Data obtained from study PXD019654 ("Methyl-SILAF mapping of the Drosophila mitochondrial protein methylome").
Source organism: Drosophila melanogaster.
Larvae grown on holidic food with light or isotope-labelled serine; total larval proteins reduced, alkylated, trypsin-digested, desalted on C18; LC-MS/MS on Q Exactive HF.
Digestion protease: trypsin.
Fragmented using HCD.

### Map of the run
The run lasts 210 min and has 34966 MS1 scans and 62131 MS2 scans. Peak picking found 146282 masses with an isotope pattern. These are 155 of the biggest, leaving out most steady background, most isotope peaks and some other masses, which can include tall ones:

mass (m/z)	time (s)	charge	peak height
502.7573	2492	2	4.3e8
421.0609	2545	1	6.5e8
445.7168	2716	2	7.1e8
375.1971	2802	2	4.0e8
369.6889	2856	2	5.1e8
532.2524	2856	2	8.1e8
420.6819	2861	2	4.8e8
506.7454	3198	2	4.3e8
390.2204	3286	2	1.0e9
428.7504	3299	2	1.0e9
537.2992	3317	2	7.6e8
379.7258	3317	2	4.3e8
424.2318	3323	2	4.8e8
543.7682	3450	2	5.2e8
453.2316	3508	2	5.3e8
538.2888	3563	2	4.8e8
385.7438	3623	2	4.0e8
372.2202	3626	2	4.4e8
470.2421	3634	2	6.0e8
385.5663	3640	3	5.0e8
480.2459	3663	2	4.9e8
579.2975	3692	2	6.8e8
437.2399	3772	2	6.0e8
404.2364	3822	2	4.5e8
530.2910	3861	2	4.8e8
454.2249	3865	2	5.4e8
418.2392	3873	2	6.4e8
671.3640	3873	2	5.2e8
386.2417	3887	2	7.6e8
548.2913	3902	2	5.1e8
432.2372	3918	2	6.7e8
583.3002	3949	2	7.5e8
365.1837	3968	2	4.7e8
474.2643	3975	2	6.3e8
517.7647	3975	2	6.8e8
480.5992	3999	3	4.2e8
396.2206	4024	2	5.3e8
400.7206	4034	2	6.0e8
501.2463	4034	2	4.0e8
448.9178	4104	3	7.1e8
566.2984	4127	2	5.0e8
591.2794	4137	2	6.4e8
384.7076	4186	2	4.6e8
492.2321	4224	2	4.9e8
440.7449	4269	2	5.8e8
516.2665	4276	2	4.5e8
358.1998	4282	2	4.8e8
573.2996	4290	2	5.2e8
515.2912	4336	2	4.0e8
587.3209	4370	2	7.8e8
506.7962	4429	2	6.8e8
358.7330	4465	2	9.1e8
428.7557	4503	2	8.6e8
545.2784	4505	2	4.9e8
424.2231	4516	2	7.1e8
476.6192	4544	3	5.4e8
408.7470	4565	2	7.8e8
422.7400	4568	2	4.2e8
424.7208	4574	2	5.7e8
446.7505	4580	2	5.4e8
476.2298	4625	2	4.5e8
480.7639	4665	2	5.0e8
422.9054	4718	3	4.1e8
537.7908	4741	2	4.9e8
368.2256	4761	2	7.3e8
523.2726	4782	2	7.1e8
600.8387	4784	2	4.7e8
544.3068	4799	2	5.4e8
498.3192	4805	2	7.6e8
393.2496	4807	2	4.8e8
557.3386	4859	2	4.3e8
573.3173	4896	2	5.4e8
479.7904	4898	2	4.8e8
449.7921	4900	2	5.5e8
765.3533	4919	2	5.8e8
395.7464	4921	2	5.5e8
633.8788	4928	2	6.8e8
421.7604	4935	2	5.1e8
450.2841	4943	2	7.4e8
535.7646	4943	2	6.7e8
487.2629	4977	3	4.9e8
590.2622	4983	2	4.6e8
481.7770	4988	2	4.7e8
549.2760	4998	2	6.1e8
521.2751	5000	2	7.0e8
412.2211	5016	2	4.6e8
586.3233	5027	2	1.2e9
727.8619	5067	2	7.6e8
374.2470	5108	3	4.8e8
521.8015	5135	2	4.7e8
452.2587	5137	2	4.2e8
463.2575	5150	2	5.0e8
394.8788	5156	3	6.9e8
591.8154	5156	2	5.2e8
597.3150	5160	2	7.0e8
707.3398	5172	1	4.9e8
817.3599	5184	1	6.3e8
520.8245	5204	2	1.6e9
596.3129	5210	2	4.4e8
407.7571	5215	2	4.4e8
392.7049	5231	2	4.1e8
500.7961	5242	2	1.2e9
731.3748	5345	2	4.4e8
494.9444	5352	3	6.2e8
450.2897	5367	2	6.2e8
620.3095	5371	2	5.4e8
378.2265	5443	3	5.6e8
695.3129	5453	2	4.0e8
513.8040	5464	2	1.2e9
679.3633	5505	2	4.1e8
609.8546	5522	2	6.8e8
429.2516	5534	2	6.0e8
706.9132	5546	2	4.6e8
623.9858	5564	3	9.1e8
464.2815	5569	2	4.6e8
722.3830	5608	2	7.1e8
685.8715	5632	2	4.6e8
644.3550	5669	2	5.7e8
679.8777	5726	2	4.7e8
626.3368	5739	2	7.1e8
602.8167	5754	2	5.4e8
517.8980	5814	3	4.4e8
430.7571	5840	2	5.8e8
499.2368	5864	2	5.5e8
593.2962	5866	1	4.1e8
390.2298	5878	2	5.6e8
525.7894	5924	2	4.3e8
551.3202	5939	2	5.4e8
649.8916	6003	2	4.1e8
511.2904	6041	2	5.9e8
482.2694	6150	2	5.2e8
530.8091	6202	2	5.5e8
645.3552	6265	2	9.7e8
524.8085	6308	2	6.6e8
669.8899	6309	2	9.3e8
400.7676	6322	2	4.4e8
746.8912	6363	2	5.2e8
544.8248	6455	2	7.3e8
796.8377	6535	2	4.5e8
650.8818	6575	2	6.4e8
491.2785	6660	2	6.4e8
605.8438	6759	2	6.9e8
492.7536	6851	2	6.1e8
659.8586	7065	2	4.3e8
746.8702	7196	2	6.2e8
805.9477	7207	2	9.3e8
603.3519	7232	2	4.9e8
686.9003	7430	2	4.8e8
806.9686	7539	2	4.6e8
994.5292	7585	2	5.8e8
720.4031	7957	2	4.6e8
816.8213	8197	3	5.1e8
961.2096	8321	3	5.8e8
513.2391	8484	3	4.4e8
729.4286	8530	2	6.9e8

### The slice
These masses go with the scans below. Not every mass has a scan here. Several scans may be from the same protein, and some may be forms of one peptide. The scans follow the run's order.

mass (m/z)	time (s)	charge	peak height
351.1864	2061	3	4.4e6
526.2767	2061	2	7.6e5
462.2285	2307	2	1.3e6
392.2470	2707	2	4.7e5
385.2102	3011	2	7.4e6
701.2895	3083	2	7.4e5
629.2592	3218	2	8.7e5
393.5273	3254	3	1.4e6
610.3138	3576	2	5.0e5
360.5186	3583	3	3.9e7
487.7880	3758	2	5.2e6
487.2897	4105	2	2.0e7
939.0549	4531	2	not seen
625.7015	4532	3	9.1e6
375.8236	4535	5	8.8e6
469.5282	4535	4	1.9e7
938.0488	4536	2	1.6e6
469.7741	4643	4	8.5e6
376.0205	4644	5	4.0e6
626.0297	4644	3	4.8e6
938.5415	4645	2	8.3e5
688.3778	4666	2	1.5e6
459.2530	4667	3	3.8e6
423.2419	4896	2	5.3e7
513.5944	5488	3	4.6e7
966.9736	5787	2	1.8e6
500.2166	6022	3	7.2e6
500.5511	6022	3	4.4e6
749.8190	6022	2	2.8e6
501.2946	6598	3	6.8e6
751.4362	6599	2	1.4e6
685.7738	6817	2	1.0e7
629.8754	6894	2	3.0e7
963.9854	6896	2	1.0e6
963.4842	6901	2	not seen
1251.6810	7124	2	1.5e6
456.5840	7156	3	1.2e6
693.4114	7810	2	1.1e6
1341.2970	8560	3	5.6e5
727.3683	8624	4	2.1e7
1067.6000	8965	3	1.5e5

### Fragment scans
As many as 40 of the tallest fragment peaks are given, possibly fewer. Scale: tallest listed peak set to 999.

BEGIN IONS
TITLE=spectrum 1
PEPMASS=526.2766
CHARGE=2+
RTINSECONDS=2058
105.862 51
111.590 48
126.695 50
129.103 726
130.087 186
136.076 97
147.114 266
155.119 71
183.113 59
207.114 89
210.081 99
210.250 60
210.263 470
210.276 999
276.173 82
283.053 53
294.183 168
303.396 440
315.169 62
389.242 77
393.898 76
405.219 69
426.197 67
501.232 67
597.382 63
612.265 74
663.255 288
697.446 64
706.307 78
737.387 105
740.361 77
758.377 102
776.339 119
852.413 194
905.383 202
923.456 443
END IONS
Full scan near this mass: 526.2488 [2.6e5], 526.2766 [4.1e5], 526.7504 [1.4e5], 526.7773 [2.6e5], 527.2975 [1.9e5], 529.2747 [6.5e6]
Proposed peptide: KADGEKEFK (0.99)
From: Mitochondrial glutamate carrier 2 (GC1, Q9VGF7)
Fragment matches:
* 129.103 = y_1-H2O+
* 130.087 = y_1-NH3+
* 147.114 = y_1+
* 183.113 = b_2-NH3+
* 276.173 = y_2-H2O+
* 294.183 = y_2+
* 315.169 = b_3+
* 405.219 = y_3-H2O+
* 501.232 = b_5+
* 737.387 = y_6+
* 740.361 = b_7-H2O+
* 758.377 = b_7+
* 852.413 = y_7+
* 923.456 = y_8+

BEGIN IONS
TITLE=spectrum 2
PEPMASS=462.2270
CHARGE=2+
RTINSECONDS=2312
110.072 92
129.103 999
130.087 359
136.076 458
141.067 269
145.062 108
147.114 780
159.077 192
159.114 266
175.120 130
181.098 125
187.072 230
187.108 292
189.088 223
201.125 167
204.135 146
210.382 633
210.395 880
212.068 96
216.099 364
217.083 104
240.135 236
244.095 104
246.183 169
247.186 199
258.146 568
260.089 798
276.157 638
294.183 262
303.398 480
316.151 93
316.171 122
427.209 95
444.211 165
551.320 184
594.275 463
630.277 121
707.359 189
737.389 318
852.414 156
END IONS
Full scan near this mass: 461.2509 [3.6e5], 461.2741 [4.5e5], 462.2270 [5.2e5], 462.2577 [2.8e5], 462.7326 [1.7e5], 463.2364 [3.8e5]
Against scan 1, the neutral mass is about 128.10 Da lighter. The peaks in common include scan 1's y_1+, y_2+, y_6+ and y_7+. Shifted by that mass: scan 1's b_3+ to 187.072 (b_2+ here), b_7+ to 630.277 (b_6+ here).
Proposed peptide: ADGEKEFK (0.90)
From: Mitochondrial glutamate carrier 2 (GC1, Q9VGF7)
Fragment matches:
* 129.103 = y_1-H2O+
* 130.087 = y_1-NH3+
* 147.114 = y_1+
* 159.077 = a_2+
* 187.072 = b_2+
* 216.099 = a_3+
* 244.095 = b_3+
* 294.183 = y_2+
* 444.211 = GEKE internal
* 551.320 = y_4+
* 630.277 = b_6+
* 737.389 = y_6+
* 852.414 = y_7+

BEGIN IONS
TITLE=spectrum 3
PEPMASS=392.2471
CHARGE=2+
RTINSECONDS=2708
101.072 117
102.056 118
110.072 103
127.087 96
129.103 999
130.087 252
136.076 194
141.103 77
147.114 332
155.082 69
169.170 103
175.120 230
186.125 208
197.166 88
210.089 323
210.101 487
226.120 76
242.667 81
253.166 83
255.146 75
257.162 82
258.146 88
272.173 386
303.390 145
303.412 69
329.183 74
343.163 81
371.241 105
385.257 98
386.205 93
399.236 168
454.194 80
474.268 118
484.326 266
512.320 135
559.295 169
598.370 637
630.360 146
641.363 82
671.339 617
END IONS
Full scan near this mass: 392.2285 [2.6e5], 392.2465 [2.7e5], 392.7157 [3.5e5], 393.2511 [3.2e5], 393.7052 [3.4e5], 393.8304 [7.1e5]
Proposed peptide: NVGKLPR (0.30)
From: Cilia- and flagella-associated protein 91 (CG15143-RA, B5X551), if the peptide is right
Fragment matches:
* 175.120 = y_1+
* 186.125 = a_2+
* 255.146 = y_2-NH3+
* 272.173 = y_2+
* 371.241 = a_4+
* 385.257 = y_3+
* 399.236 = b_4+
* 484.326 = a_5+
* 512.320 = b_5+

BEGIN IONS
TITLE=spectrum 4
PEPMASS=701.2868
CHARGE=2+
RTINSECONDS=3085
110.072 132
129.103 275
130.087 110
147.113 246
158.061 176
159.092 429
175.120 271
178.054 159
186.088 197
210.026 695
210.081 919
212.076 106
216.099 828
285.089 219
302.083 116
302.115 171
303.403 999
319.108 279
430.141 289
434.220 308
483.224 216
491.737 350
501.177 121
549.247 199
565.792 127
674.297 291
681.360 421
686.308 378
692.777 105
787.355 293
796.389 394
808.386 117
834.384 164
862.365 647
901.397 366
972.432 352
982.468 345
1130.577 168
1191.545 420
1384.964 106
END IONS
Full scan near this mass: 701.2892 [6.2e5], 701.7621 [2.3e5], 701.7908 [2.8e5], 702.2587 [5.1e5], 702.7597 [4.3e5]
Proposed peptide: C[Pyro-carbamidomethyl]TGQANTHDC[Carbamidomethyl]VR (0.70)
From: Gram-negative bacteria-binding protein 3 (GNBP3, Q9NHA8), if the peptide is right
Fragment matches:
* 110.072 = immonium H
* 175.120 = y_1+
* 302.083 = b_3+
* 430.141 = b_4+
* 434.220 = y_3+
* 501.177 = b_5+
* 549.247 = y_4+
* 686.308 = y_5+
* 692.777 = prec-NH3++
* 787.355 = y_6+
* 901.397 = y_7+
* 972.432 = y_8+

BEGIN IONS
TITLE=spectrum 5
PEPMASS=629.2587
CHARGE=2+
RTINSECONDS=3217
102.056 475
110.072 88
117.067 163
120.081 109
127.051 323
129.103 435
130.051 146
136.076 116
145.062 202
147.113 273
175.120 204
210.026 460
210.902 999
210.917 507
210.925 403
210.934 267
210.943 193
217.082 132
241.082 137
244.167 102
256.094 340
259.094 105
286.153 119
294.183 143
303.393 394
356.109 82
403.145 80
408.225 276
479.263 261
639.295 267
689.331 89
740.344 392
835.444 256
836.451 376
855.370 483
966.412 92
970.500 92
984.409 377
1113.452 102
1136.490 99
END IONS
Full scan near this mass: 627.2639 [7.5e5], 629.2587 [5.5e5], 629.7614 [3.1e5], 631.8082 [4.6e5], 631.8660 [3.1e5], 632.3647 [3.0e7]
Proposed peptide: GSEEDTC[Carbamidomethyl]ANFK (0.99)
From: RE10908p (Dmel\CG8613, Q5BIA9)
Fragment matches:
* 102.056 = immonium E
* 117.067 = a_2+
* 120.081 = immonium F
* 127.051 = b_2-H2O+
* 129.103 = y_1-H2O+
* 145.062 = b_2+
* 147.113 = y_1+
* 256.094 = b_3-H2O+
* 294.183 = y_2+
* 403.145 = b_4+
* 408.225 = y_3+
* 479.263 = y_4+
* 639.295 = y_5+
* 740.344 = y_6+
* 855.370 = y_7+
* 966.412 = y_8-H2O+
* 984.409 = y_8+
* 1113.452 = y_9+

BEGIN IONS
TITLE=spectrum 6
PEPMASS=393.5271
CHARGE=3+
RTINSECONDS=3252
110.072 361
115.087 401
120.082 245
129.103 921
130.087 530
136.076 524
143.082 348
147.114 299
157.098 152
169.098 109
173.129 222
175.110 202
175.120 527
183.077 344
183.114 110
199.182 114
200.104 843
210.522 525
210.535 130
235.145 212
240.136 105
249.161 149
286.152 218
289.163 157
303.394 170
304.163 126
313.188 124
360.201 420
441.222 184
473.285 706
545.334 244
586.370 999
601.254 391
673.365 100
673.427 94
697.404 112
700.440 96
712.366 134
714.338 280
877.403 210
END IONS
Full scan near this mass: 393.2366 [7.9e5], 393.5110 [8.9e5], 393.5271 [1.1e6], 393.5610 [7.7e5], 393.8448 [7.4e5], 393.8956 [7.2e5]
Proposed peptide: TTVYIC[Carbamidomethyl]HER (0.99)
From: RE10908p (Dmel\CG8613, Q5BIA9)
Fragment matches:
* 110.072 = immonium H
* 136.076 = immonium Y
* 175.110 = a_2+
* 175.120 = y_1+
* 286.152 = y_2-H2O+
* 304.163 = y_2+
* 441.222 = y_3+
* 601.254 = y_4+
* 714.338 = y_5+
* 877.403 = y_6+

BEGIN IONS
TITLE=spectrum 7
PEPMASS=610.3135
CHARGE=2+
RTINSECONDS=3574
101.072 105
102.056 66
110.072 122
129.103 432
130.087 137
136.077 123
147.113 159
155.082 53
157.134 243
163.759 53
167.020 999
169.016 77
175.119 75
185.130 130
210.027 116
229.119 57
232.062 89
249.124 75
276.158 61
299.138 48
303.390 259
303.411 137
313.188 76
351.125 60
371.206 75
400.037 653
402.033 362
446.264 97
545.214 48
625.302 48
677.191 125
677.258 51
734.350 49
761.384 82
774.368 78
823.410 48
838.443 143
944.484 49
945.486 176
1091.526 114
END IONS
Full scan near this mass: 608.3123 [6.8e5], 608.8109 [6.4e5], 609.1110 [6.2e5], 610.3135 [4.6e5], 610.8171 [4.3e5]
Proposed peptide: KGSGESLDLGEK (0.85)
From: Gram-negative bacteria-binding protein 3 (GNBP3, Q9NHA8)
Fragment matches:
* 102.056 = immonium E
* 129.103 = y_1-H2O+
* 130.087 = y_1-NH3+
* 147.113 = y_1+
* 276.158 = y_2+
* 446.264 = y_4+
* 774.368 = b_8+
* 944.484 = b_10+
* 1091.526 = y_11+

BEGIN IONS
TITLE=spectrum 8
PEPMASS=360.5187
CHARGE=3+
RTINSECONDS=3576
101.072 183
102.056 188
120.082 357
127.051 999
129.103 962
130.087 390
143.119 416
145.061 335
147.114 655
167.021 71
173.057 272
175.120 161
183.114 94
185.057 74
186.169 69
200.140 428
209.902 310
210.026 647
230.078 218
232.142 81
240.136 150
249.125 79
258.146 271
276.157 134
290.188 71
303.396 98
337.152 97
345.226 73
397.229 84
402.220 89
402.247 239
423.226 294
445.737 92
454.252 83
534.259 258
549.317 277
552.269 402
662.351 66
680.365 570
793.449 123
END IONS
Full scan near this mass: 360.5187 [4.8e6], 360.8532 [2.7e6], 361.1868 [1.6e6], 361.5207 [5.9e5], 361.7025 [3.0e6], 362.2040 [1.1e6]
Proposed peptide: none found

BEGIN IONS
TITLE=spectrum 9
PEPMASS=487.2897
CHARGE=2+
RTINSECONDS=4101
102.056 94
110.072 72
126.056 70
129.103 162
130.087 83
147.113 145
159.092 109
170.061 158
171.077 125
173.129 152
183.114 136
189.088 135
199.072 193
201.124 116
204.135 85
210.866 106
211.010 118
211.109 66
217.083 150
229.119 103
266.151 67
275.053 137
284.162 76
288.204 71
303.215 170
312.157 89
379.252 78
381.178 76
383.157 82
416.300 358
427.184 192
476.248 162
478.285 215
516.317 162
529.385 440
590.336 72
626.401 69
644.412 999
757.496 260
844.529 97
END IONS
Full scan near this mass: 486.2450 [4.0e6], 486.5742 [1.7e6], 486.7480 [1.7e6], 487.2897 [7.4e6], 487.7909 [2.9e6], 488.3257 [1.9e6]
Proposed peptide: ESIDIIRK (0.99)
From: Ornithine aminotransferase, mitochondrial (Oat, Q9VW26)
Fragment matches:
* 102.056 = a_1+
* 129.103 = y_1-H2O+
* 130.087 = y_1-NH3+
* 147.113 = y_1+
* 173.129 = SI-CO internal
* 183.114 = SI-H2O internal
* 189.088 = a_2+
* 199.072 = b_2-H2O+
* 201.124 = SI internal
* 217.083 = b_2+
* 229.119 = ID internal
* 303.215 = y_2+
* 312.157 = b_3-H2O+
* 379.252 = y_6++
* 416.300 = y_3+
* 427.184 = b_4-H2O+
* 478.285 = prec-H2O++
* 529.385 = y_4+
* 626.401 = y_5-H2O+
* 644.412 = y_5+
* 757.496 = y_6+
* 844.529 = y_7+

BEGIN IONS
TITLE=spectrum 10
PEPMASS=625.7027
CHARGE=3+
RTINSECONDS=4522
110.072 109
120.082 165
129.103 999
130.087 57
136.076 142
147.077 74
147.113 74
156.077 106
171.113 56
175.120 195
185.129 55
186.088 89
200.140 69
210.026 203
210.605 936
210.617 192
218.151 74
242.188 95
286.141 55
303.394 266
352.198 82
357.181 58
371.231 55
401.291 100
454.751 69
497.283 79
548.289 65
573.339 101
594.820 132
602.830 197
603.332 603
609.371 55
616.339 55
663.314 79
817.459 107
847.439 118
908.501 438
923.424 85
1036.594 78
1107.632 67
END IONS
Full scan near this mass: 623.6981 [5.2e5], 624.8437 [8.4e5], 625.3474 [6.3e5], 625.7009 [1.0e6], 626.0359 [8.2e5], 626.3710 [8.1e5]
Proposed peptide: LKENGLLAKPTHGDIIR (0.99)
From: Ornithine aminotransferase, mitochondrial (Oat, Q9VW26)
Fragment matches:
* 110.072 = immonium H
* 175.120 = y_1+
* 242.188 = b_2+
* 286.141 = GDI internal
* 371.231 = b_3+
* 401.291 = y_3+
* 454.751 = y_8++
* 573.339 = y_5+
* 817.459 = y_15++
* 908.501 = y_8+
* 1036.594 = y_9+
* 1107.632 = y_10+

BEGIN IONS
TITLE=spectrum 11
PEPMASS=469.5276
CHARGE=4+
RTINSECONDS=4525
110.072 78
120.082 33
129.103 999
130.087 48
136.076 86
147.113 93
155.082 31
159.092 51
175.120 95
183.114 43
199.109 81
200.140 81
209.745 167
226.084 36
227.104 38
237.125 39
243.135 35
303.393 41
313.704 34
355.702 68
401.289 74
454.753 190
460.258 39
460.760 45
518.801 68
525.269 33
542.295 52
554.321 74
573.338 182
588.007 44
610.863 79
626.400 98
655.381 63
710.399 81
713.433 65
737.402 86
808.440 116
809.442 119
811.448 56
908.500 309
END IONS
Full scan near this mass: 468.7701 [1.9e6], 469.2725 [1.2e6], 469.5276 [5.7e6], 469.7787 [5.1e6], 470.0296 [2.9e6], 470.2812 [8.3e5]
The same neutral mass as scan 10, in a different charge state and at about the same time. Recurring here: that scan's y_1+, y_3+, y_5+, y_8+ and y_8++.
Proposed peptide: LKENGLLAKPTHGDIIR (0.99)
From: Ornithine aminotransferase, mitochondrial (Oat, Q9VW26)
Fragment matches:
* 110.072 = immonium H
* 175.120 = y_1+
* 199.109 = PT internal
* 200.140 = AK internal
* 355.702 = y_6++
* 401.289 = y_3+
* 454.753 = y_8++
* 518.801 = y_9++
* 525.269 = b_5-NH3+
* 542.295 = b_5+
* 554.321 = y_10++
* 573.338 = y_5+
* 588.007 = y_16+++
* 610.863 = y_11++
* 655.381 = b_6+
* 710.399 = y_6+
* 811.448 = y_7+
* 908.500 = y_8+

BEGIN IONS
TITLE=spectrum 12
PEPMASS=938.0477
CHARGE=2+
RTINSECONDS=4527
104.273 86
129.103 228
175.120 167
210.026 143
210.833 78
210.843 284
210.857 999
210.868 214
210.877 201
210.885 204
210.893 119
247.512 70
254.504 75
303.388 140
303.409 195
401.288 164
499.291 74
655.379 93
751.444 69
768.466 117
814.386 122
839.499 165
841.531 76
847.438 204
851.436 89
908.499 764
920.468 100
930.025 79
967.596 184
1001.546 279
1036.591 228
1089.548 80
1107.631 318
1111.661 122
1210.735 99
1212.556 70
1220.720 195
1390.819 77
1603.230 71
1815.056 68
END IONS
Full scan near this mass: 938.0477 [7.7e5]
The same neutral mass as scan 11, at another charge and at about the same time. The peaks in common include scan 11's b_6+, y_1+, y_3+ and y_8+.
Proposed peptide: LKENGLLAKPTHGDIIR (0.85)
From: Ornithine aminotransferase, mitochondrial (Oat, Q9VW26)
Fragment matches:
* 175.120 = y_1+
* 401.288 = y_3+
* 499.291 = y_4-NH3+
* 655.379 = b_6+
* 751.444 = b_7-NH3+
* 768.466 = b_7+
* 839.499 = b_8+
* 908.499 = y_8+
* 967.596 = b_9+
* 1036.591 = y_9+
* 1107.631 = y_10+
* 1220.720 = y_11+
* 1390.819 = y_13+

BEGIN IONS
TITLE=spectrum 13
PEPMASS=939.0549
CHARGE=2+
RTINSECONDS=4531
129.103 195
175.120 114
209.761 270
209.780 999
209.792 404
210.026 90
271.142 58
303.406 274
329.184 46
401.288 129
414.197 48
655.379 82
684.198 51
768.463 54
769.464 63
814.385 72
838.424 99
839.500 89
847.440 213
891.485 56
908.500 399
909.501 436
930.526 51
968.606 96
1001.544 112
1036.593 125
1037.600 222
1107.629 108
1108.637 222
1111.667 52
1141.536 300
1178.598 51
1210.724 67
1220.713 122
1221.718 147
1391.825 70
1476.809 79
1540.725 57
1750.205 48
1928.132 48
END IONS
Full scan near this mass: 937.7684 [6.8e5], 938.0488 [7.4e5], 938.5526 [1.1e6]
Proposed peptide: LKENGLLAKPTHGDIIR via the M+2 peak (0.90)
From: Ornithine aminotransferase, mitochondrial (Oat, Q9VW26)
Fragment matches:
* 175.120 = y_1+
* 401.288 = y_3+
* 414.197 = ENGL internal
* 655.379 = b_6+
* 768.463 = b_7+
* 769.464 = b_7+ iso1
* 839.500 = b_8+
* 908.500 = y_8+
* 909.501 = y_8+ iso1
* 1036.593 = y_9+
* 1037.600 = y_9+ iso1
* 1107.629 = y_10+
* 1108.637 = y_10+ iso1
* 1220.713 = y_11+
* 1221.718 = y_11+ iso1

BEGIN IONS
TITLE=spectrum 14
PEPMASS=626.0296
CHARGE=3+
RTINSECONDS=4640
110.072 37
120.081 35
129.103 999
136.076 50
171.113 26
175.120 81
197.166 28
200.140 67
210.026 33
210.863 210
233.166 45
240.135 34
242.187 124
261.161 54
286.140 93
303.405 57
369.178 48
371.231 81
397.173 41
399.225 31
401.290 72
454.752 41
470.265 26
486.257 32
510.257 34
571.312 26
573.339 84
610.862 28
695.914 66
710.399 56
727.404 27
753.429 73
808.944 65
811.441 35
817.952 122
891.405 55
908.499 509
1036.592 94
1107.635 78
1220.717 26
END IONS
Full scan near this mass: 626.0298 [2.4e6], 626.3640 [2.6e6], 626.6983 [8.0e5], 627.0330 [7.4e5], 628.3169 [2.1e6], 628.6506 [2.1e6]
Relative to scan 10, this peptide measures about 0.98 Da heavier. Recurring here: scan 10's b_3+, y_1+, y_3+, y_5+, y_8+, y_8++, y_9+ and y_10+. Moved by the same mass, divided by the ion's charge: scan 10's y_15++ to 817.952.
Proposed peptide: LKEN[Deamidated]GLLAKPTHGDIIR (0.99)
From: Ornithine aminotransferase, mitochondrial (Oat, Q9VW26)
Fragment matches:
* 110.072 = immonium H
* 171.113 = GL internal
* 175.120 = y_1+
* 200.140 = AK internal
* 242.187 = b_2+
* 286.140 = N[Deamidated]GL internal
* 371.231 = b_3+
* 399.225 = N[Deamidated]GLL internal
* 401.290 = y_3+
* 454.752 = y_8++
* 486.257 = b_4+
* 573.339 = y_5+
* 610.862 = y_11++
* 695.914 = y_13++
* 710.399 = y_6+
* 753.429 = y_14++
* 808.944 = y_15-H2O++
* 811.441 = y_7+
* 817.952 = y_15++
* 908.499 = y_8+
* 1036.592 = y_9+
* 1107.635 = y_10+
* 1220.717 = y_11+

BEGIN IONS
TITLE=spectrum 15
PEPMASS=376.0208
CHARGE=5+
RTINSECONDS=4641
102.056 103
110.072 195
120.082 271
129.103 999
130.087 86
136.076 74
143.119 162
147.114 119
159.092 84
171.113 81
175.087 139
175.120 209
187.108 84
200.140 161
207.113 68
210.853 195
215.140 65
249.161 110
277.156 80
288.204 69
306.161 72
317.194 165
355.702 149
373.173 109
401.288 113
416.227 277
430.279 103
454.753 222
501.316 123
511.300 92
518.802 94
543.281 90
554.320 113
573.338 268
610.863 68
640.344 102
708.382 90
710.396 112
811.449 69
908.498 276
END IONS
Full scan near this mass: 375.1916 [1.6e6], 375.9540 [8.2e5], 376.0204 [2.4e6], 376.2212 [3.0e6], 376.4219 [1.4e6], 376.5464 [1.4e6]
Same neutral mass as scan 14, in a different charge state and at about the same time. Recurring here: scan 14's y_1+, y_3+, y_5+, y_6+, y_7+, y_8+, y_8++ and y_11++.
Proposed peptide: LKEN[Deamidated]GLLAKPTHGDIIR (0.90)
From: Ornithine aminotransferase, mitochondrial (Oat, Q9VW26)
Fragment matches:
* 102.056 = immonium E
* 110.072 = immonium H
* 175.120 = y_1+
* 288.204 = y_2+
* 355.702 = y_6++
* 373.173 = KEN[Deamidated] internal
* 401.288 = y_3+
* 454.753 = y_8++
* 518.802 = y_9++
* 543.281 = b_5+
* 554.320 = y_10++
* 573.338 = y_5+
* 610.863 = y_11++
* 710.396 = y_6+
* 811.449 = y_7+
* 908.498 = y_8+

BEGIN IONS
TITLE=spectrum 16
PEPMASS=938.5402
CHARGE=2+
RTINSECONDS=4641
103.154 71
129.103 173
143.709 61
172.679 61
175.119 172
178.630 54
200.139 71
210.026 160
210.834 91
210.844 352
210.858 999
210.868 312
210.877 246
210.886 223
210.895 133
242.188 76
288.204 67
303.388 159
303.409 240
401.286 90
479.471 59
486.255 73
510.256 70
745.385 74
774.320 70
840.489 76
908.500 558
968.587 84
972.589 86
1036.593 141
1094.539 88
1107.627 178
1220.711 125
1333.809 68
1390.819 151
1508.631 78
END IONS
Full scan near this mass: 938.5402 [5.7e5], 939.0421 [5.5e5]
The same neutral mass as scan 14, at another charge and at about the same time. Recurring here: that scan's b_2+, b_4+, y_1+, y_3+, y_8+, y_9+, y_10+ and y_11+.
Proposed peptide: LKEN[Deamidated]GLLAKPTHGDIIR (0.98)
From: Ornithine aminotransferase, mitochondrial (Oat, Q9VW26)
Fragment matches:
* 175.119 = y_1+
* 242.188 = b_2+
* 288.204 = y_2+
* 401.286 = y_3+
* 486.255 = b_4+
* 840.489 = b_8+
* 908.500 = y_8+
* 968.587 = b_9+
* 1036.593 = y_9+
* 1107.627 = y_10+
* 1220.711 = y_11+
* 1333.809 = y_12+
* 1390.819 = y_13+

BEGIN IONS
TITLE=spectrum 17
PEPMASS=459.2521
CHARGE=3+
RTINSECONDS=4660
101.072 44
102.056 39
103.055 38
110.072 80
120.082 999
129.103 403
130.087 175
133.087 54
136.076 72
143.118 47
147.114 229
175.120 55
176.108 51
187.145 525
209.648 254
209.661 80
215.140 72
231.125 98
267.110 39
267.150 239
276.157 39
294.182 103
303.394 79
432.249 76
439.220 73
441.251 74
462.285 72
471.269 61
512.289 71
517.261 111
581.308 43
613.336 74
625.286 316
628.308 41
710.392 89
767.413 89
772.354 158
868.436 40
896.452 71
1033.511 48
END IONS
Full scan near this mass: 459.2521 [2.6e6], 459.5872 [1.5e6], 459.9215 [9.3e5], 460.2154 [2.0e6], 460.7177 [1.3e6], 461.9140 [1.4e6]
Proposed peptide: TLKHEGPTAFFK (0.99)
From: Mitochondrial glutamate carrier 2 (GC1, Q9VGF7)
Fragment matches:
* 102.056 = immonium E
* 110.072 = immonium H
* 120.082 = immonium F
* 129.103 = y_1-H2O+
* 130.087 = y_1-NH3+
* 147.114 = y_1+
* 187.145 = a_2+
* 215.140 = b_2+
* 267.110 = HE internal
* 294.182 = y_2+
* 441.251 = y_3+
* 462.285 = b_4-H2O+
* 512.289 = y_4+
* 517.261 = y_9++
* 581.308 = y_10++
* 613.336 = y_5+
* 710.392 = y_6+
* 767.413 = y_7+
* 896.452 = y_8+
* 1033.511 = y_9+

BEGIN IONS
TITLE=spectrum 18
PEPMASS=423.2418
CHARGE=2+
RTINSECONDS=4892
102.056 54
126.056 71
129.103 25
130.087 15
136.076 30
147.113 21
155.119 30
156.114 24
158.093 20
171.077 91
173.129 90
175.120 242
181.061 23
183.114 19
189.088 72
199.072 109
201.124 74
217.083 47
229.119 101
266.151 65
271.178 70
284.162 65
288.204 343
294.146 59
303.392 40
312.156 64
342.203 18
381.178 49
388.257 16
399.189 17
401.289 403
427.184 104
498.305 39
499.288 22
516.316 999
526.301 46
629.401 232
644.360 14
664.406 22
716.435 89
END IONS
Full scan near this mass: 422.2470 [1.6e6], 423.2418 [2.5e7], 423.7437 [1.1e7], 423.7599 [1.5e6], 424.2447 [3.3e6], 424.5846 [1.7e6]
Relative to scan 9, this peptide measures about 128.10 Da lighter. Recurring here: that scan's b_2+. Shifted by that mass: that scan's y_2+ to 175.120 (y_1+ here), y_3+ to 288.204 (y_2+ here), y_4+ to 401.289 (y_3+ here), y_5+ to 516.316 (y_4+ here), y_6+ to 629.401 (y_5+ here).
Proposed peptide: ESIDIIR (0.99)
From: Ornithine aminotransferase, mitochondrial (Oat, Q9VW26)
Fragment matches:
* 102.056 = a_1+
* 158.093 = y_1-NH3+
* 173.129 = SI-CO internal
* 175.120 = y_1+
* 183.114 = SI-H2O internal
* 189.088 = a_2+
* 199.072 = b_2-H2O+
* 201.124 = SI internal
* 217.083 = b_2+
* 229.119 = ID internal
* 271.178 = y_2-NH3+
* 288.204 = y_2+
* 312.156 = b_3-H2O+
* 342.203 = IDI internal
* 401.289 = y_3+
* 427.184 = b_4-H2O+
* 498.305 = y_4-H2O+
* 499.288 = y_4-NH3+
* 516.316 = y_4+
* 629.401 = y_5+
* 716.435 = y_6+

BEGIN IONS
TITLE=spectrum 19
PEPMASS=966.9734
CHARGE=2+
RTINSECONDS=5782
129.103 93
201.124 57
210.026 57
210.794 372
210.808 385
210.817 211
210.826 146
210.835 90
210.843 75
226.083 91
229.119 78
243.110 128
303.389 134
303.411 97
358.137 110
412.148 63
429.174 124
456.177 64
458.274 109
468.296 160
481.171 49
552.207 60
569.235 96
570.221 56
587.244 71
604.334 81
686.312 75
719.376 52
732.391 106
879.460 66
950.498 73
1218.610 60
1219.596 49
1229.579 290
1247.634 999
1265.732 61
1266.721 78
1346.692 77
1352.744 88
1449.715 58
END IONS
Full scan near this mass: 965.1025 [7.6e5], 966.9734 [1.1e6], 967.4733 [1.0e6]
Proposed peptide: NQDASAVPEAAFGAGSAIEK (0.90)
From: RE10908p (Dmel\CG8613, Q5BIA9)
Fragment matches:
* 129.103 = y_1-H2O+
* 226.083 = b_2-NH3+
* 243.110 = b_2+
* 358.137 = b_3+
* 412.148 = b_4-NH3+
* 429.174 = b_4+
* 569.235 = b_6-H2O+
* 570.221 = b_6-NH3+
* 587.244 = b_6+
* 604.334 = y_6+
* 686.312 = b_7+
* 732.391 = y_8+
* 879.460 = y_9+
* 950.498 = y_10+
* 1247.634 = y_13+
* 1346.692 = y_14+

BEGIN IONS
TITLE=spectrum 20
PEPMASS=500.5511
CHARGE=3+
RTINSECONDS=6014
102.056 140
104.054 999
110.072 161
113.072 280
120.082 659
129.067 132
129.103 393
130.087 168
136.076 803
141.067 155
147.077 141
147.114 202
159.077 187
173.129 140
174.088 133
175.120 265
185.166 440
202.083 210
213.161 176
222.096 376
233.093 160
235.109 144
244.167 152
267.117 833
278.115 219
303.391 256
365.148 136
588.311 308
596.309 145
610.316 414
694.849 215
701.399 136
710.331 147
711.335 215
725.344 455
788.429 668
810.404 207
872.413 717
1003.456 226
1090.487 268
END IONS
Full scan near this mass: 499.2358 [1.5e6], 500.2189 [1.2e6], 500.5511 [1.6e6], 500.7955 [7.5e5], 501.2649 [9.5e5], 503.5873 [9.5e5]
Proposed peptide: MYNSMFDC[Carbamidomethyl]FRK via the M+1 peak (0.99)
From: Mitochondrial glutamate carrier 2 (GC1, Q9VGF7)
Fragment matches:
* 104.054 = immonium M
* 120.082 = immonium F
* 129.103 = y_1-H2O+
* 130.087 = y_1-NH3+
* 136.076 = immonium Y
* 147.114 = y_1+
* 174.088 = NS-CO internal
* 202.083 = NS internal
* 267.117 = a_2+
* 278.115 = YN internal
* 365.148 = YNS internal
* 610.316 = y_4+
* 725.344 = y_5+
* 872.413 = y_6+
* 1003.456 = y_7+
* 1090.487 = y_8+

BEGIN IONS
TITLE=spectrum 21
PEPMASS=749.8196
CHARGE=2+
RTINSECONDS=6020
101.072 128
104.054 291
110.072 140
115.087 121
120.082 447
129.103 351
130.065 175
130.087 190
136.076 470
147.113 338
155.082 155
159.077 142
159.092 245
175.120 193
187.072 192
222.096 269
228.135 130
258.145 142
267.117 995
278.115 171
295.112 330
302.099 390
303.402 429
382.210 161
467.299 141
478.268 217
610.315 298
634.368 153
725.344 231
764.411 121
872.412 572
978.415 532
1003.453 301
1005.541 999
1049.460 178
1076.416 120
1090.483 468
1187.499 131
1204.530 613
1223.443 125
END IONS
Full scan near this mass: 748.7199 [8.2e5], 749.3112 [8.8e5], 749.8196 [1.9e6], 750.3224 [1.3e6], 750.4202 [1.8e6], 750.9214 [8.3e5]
Proposed peptide: MYNSMFDC[Carbamidomethyl]FRK (0.99)
From: Mitochondrial glutamate carrier 2 (GC1, Q9VGF7)
Fragment matches:
* 104.054 = immonium M
* 120.082 = immonium F
* 129.103 = y_1-H2O+
* 130.087 = y_1-NH3+
* 136.076 = immonium Y
* 147.113 = y_1+
* 267.117 = a_2+
* 278.115 = YN internal
* 295.112 = b_2+
* 610.315 = y_4+
* 725.344 = y_5+
* 872.412 = y_6+
* 1003.453 = y_7+
* 1090.483 = y_8+
* 1187.499 = y_9-NH3+
* 1204.530 = y_9+

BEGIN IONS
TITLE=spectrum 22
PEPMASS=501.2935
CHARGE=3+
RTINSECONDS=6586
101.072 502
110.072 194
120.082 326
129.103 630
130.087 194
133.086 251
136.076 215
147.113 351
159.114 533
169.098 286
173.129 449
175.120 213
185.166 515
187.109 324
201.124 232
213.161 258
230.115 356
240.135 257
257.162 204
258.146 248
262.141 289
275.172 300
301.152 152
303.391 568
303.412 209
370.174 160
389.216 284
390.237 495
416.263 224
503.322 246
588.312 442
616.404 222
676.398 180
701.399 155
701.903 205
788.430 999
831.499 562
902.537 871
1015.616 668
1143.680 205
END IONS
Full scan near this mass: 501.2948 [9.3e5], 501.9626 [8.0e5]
Proposed peptide: VSATQLASQLIKDK (0.99)
From: Mitochondrial glutamate carrier 2 (GC1, Q9VGF7)
Fragment matches:
* 101.072 = immonium Q
* 129.103 = y_1-H2O+
* 130.087 = y_1-NH3+
* 147.113 = y_1+
* 159.114 = a_2+
* 169.098 = b_2-H2O+
* 187.109 = b_2+
* 230.115 = TQ internal
* 240.135 = b_3-H2O+
* 258.146 = b_3+
* 262.141 = y_2+
* 301.152 = ATQ internal
* 390.237 = y_3+
* 503.322 = y_4+
* 616.404 = y_5+
* 701.903 = y_13++
* 831.499 = y_7+
* 902.537 = y_8+
* 1015.616 = y_9+
* 1143.680 = y_10+

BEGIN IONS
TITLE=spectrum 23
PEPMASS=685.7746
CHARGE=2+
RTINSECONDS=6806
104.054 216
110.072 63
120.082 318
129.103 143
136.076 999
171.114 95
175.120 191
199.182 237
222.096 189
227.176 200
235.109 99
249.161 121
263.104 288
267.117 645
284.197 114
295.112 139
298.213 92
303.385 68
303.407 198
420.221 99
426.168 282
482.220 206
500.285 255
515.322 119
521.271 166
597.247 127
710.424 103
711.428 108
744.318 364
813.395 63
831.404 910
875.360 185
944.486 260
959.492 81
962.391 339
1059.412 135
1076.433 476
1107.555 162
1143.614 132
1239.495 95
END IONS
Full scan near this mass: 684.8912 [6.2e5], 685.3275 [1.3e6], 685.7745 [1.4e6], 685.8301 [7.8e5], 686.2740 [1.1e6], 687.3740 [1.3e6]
Against scan 21, the neutral mass is about 128.09 Da lighter. Recurring here: scan 21's b_2+. Moved by the same mass: scan 21's y_4+ to 482.220 (y_3+ here), y_5+ to 597.247 (y_4+ here), y_6+ to 744.318 (y_5+ here), y_7+ to 875.360 (y_6+ here), y_8+ to 962.391 (y_7+ here).
Proposed peptide: MYNSMFDC[Carbamidomethyl]FR (0.99)
From: Mitochondrial glutamate carrier 2 (GC1, Q9VGF7)
Fragment matches:
* 104.054 = immonium M
* 120.082 = immonium F
* 136.076 = immonium Y
* 175.120 = y_1+
* 267.117 = a_2+
* 295.112 = b_2+
* 482.220 = y_3+
* 597.247 = y_4+
* 744.318 = y_5+
* 875.360 = y_6+
* 962.391 = y_7+
* 1059.412 = y_8-NH3+
* 1076.433 = y_8+
* 1239.495 = y_9+
Probable co-eluting peptide: FDYIFYTGSTR [z=2] - b_2+ 263.104, y_4+ 420.221, b_3+ 426.168, y_5+ 521.271, y_7+ 831.404, y_8+ 944.486, y_9+ 1107.555

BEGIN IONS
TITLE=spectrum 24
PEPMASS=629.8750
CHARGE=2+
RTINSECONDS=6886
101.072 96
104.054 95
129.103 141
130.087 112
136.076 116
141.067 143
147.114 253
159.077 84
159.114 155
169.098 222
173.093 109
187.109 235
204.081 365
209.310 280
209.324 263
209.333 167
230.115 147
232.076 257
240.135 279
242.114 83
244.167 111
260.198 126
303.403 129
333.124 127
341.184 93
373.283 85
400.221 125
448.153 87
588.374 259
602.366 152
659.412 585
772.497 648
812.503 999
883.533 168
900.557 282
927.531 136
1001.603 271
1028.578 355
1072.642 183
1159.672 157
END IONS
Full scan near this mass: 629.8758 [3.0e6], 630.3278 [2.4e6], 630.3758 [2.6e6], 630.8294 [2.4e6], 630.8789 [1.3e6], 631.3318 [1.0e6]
Relative to scan 22, the neutral mass is about 243.12 Da lighter. Recurring here: that scan's b_2+ and y_1+. Moved by the same mass: that scan's y_4+ to 260.198 (y_2+ here), y_5+ to 373.283 (y_3+ here), y_7+ to 588.374 (y_5+ here), y_8+ to 659.412 (y_6+ here), y_9+ to 772.497 (y_7+ here).
Proposed peptide: VSATQLASQLIK (0.99)
From: Mitochondrial glutamate carrier 2 (GC1, Q9VGF7)
Fragment matches:
* 101.072 = immonium Q
* 129.103 = y_1-H2O+
* 130.087 = y_1-NH3+
* 141.067 = SA-H2O internal
* 147.114 = y_1+
* 159.077 = SA internal
* 159.114 = a_2+
* 169.098 = b_2-H2O+
* 173.093 = AT internal
* 187.109 = b_2+
* 230.115 = TQ internal
* 240.135 = b_3-H2O+
* 260.198 = y_2+
* 341.184 = b_4-H2O+
* 373.283 = y_3+
* 400.221 = QLAS internal
* 588.374 = y_5+
* 659.412 = y_6+
* 772.497 = y_7+
* 883.533 = y_8-NH3+
* 900.557 = y_8+
* 1001.603 = y_9+
* 1072.642 = y_10+
* 1159.672 = y_11+
Probable co-eluting peptide: C[Carbamidomethyl]ATDPLSLLNR [z=2] - b_2+ 232.076, b_3+ 333.124, b_4+ 448.153, y_5+ 602.366, y_7+ 812.503, y_8+ 927.531, y_9+ 1028.578

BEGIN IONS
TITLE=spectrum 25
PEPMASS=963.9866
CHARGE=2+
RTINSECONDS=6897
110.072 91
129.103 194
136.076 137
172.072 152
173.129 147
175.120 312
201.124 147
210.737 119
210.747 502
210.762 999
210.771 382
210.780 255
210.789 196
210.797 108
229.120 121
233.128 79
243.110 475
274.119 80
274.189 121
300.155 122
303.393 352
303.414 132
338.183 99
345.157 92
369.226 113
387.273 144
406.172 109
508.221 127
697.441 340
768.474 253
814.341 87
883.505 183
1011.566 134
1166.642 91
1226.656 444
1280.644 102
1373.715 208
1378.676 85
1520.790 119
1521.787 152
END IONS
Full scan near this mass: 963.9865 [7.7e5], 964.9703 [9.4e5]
Proposed peptide: NGAYFFSQQDAPNVIVR via the M+1 peak (0.99)
From: RE10908p (Dmel\CG8613, Q5BIA9)
Fragment matches:
* 136.076 = immonium Y
* 172.072 = b_2+
* 175.120 = y_1+
* 243.110 = b_3+
* 274.189 = y_2+
* 387.273 = y_3+
* 406.172 = b_4+
* 697.441 = y_6+
* 768.474 = y_7+
* 883.505 = y_8+
* 1011.566 = y_9+
* 1226.656 = y_11+
* 1373.715 = y_12+
* 1520.790 = y_13+
* 1521.787 = y_13+ iso1

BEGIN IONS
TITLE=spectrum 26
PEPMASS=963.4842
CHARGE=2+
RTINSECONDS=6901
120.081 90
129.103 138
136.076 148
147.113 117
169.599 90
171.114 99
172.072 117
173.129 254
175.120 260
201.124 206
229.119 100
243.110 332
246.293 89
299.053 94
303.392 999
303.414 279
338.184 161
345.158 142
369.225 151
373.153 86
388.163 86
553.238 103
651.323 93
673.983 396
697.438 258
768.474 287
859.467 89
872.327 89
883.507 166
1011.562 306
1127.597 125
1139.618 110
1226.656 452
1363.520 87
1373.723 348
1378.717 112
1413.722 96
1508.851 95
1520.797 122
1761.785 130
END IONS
Proposed peptide: NGAYFFSQQDAPNVIVR (0.99)
From: RE10908p (Dmel\CG8613, Q5BIA9)
Fragment matches:
* 120.081 = immonium F
* 136.076 = immonium Y
* 172.072 = b_2+
* 175.120 = y_1+
* 243.110 = b_3+
* 388.163 = b_4-H2O+
* 553.238 = b_5+
* 697.438 = y_6+
* 768.474 = y_7+
* 883.507 = y_8+
* 1011.562 = y_9+
* 1139.618 = y_10+
* 1226.656 = y_11+
* 1373.723 = y_12+
* 1520.797 = y_13+

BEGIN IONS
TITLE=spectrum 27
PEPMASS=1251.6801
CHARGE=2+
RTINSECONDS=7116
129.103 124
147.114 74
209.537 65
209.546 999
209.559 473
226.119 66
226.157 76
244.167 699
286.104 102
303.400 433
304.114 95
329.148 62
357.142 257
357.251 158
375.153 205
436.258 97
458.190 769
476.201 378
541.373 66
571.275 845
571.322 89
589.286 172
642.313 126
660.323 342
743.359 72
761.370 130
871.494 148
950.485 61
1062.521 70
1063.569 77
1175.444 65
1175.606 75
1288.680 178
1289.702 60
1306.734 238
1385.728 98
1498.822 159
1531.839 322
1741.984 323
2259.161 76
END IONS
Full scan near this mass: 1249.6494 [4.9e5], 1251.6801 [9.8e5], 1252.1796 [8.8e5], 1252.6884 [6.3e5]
Proposed peptide: [Acetyl]-SSSATIATPLPQPQHQQFALLPK (0.99)
From: Mitochondrial glutamate carrier 2 (GC1, Q9VGF7)
Fragment matches:
* 129.103 = y_1-H2O+
* 147.114 = y_1+
* 226.119 = PQ internal
* 226.157 = y_2-H2O+
* 244.167 = y_2+
* 286.104 = b_3-H2O+
* 304.114 = b_3+
* 357.142 = b_4-H2O+
* 357.251 = y_3+
* 375.153 = b_4+
* 436.258 = PLPQ internal
* 458.190 = b_5-H2O+
* 476.201 = b_5+
* 541.373 = y_5+
* 571.275 = b_6-H2O+
* 589.286 = b_6+
* 642.313 = b_7-H2O+
* 660.323 = b_7+
* 743.359 = b_8-H2O+
* 761.370 = b_8+
* 871.494 = y_15++
* 1289.702 = y_11-NH3+
* 1306.734 = y_11+
* 1531.839 = y_13+
* 1741.984 = y_15+

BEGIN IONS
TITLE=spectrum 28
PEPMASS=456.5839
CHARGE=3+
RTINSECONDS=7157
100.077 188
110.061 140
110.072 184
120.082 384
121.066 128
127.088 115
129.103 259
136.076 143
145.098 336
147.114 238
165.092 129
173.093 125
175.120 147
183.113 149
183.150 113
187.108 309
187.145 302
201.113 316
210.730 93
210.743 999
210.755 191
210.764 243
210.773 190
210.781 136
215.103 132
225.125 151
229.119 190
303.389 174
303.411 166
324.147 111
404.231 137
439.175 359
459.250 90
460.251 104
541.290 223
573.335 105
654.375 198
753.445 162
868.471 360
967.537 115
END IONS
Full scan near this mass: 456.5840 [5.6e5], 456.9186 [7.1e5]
Proposed peptide: ATLDVDVLHWAK (0.99)
From: RE10908p (Dmel\CG8613, Q5BIA9)
Fragment matches:
* 110.072 = immonium H
* 129.103 = y_1-H2O+
* 145.098 = a_2+
* 147.114 = y_1+
* 173.093 = b_2+
* 404.231 = y_3+
* 541.290 = y_4+
* 654.375 = y_5+
* 753.445 = y_6+
* 868.471 = y_7+
* 967.537 = y_8+

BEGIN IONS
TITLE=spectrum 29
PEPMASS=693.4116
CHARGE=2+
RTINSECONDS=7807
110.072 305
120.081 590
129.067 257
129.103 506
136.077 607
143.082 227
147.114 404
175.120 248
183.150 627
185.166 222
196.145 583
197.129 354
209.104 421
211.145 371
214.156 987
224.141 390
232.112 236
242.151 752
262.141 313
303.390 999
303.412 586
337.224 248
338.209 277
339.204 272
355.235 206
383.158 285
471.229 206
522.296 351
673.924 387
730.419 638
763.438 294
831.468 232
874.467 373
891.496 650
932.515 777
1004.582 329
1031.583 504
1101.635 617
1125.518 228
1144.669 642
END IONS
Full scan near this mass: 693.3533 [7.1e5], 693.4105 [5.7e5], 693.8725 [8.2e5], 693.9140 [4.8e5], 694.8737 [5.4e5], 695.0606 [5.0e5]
Proposed peptide: QIIVTTPMELLK (0.99)
From: Mitochondrial glutamate carrier 2 (GC1, Q9VGF7)
Fragment matches:
* 129.103 = y_1-H2O+
* 147.114 = y_1+
* 214.156 = a_2+
* 224.141 = b_2-H2O+
* 242.151 = b_2+
* 337.224 = b_3-H2O+
* 338.209 = b_3-NH3+
* 355.235 = b_3+
* 471.229 = PMEL internal
* 730.419 = y_6+
* 831.468 = y_7+
* 932.515 = y_8+
* 1031.583 = y_9+
* 1144.669 = y_10+

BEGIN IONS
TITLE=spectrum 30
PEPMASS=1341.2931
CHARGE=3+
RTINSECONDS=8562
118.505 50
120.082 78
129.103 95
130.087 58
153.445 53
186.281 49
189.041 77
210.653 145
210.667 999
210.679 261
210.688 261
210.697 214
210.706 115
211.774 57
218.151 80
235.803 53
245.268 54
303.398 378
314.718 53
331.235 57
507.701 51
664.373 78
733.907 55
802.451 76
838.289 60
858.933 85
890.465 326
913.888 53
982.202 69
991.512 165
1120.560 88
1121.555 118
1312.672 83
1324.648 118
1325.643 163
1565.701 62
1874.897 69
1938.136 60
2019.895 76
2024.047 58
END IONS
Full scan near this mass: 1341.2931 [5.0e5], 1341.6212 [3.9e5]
Proposed peptide: unassigned

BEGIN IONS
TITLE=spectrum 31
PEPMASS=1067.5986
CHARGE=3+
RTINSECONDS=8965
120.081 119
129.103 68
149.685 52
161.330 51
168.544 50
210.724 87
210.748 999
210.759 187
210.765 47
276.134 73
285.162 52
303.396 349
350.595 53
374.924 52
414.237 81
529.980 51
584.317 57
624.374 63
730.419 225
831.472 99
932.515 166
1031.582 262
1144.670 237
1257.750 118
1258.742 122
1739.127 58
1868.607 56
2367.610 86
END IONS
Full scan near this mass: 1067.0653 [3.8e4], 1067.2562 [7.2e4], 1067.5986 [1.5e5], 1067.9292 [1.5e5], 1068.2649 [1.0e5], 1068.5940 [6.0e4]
Proposed peptide: DGKLPLTSQMVAGGLAGAFQIIVTTPMELLK via the M+1 peak (0.90)
From: Mitochondrial glutamate carrier 2 (GC1, Q9VGF7)
Fragment matches:
* 120.081 = immonium F
* 129.103 = y_1-H2O+
* 276.134 = GAF internal
* 414.237 = b_4+
* 584.317 = PMELL internal
* 624.374 = b_6+
* 730.419 = y_6+
* 831.472 = y_7+
* 932.515 = y_8+
* 1031.582 = y_9+
* 1144.670 = y_10+
* 1257.750 = y_11+
* 1258.742 = y_11+ iso1

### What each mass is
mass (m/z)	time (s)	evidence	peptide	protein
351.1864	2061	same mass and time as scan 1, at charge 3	KADGEKEFK	GC1
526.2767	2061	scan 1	KADGEKEFK	GC1
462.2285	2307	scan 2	ADGEKEFK	GC1
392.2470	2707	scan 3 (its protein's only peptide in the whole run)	NVGKLPR (only a guess)	Cilia- and flagella-associated protein 91 (B5X551), if the peptide is right (rests on one peptide)
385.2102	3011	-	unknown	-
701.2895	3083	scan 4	C[Pyro-carbamidomethyl]TGQANTHDC[Carbamidomethyl]VR (uncertain)	GNBP3, if the peptide is right
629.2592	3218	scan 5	GSEEDTC[Carbamidomethyl]ANFK	RE10908p (Q5BIA9)
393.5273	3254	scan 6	TTVYIC[Carbamidomethyl]HER	RE10908p (Q5BIA9)
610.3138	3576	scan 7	KGSGESLDLGEK	GNBP3
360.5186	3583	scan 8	unknown	-
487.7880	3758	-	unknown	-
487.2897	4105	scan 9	ESIDIIRK	Oat
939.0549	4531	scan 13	LKENGLLAKPTHGDIIR via the M+2 peak	Oat
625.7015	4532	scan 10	LKENGLLAKPTHGDIIR	Oat
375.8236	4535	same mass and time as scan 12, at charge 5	LKENGLLAKPTHGDIIR	Oat
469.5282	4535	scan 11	LKENGLLAKPTHGDIIR	Oat
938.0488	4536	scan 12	LKENGLLAKPTHGDIIR	Oat
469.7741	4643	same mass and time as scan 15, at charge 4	LKEN[Deamidated]GLLAKPTHGDIIR	Oat
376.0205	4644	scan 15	LKEN[Deamidated]GLLAKPTHGDIIR	Oat
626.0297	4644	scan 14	LKEN[Deamidated]GLLAKPTHGDIIR	Oat
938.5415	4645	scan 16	LKEN[Deamidated]GLLAKPTHGDIIR	Oat
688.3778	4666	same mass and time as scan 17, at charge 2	TLKHEGPTAFFK	GC1
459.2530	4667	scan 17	TLKHEGPTAFFK	GC1
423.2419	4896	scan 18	ESIDIIR	Oat
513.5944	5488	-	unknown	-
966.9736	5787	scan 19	NQDASAVPEAAFGAGSAIEK	RE10908p (Q5BIA9)
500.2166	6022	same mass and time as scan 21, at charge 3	MYNSMFDC[Carbamidomethyl]FRK	GC1
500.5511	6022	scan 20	MYNSMFDC[Carbamidomethyl]FRK via the M+1 peak	GC1
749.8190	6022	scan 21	MYNSMFDC[Carbamidomethyl]FRK	GC1
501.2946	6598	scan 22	VSATQLASQLIKDK	GC1
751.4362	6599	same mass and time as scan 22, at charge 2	VSATQLASQLIKDK	GC1
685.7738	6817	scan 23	MYNSMFDC[Carbamidomethyl]FR	GC1
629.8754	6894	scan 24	VSATQLASQLIK	GC1
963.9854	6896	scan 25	NGAYFFSQQDAPNVIVR via the M+1 peak	RE10908p (Q5BIA9)
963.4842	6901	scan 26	NGAYFFSQQDAPNVIVR	RE10908p (Q5BIA9)
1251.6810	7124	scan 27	[Acetyl]-SSSATIATPLPQPQHQQFALLPK	GC1
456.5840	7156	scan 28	ATLDVDVLHWAK	RE10908p (Q5BIA9)
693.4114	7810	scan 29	QIIVTTPMELLK	GC1
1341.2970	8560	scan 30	unknown	-
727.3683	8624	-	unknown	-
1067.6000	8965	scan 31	DGKLPLTSQMVAGGLAGAFQIIVTTPMELLK via the M+1 peak	GC1

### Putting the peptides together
- Scans 1, 2, 17, 20, 21, 22, 23, 24, 27, 29 and 31: 10 peptides of Mitochondrial glutamate carrier 2 (GC1, Q9VGF7). These scans cover residues 2-24, 61-71, 114-144, 167-180, 259-267 and 276-287 of its 321 residues.
- Scans 5, 6, 19, 25, 26 and 28: 5 peptides of RE10908p (Dmel\CG8613, Q5BIA9). These scans cover residues 240-259, 476-486, 609-620, 635-651 and 775-783 of its 808 residues.
- Scans 9, 10, 11, 12, 13, 14, 15, 16 and 18: 3 peptides of Ornithine aminotransferase, mitochondrial (Oat, Q9VW26). These scans cover residues 389-405 and 419-426 of its 431 residues.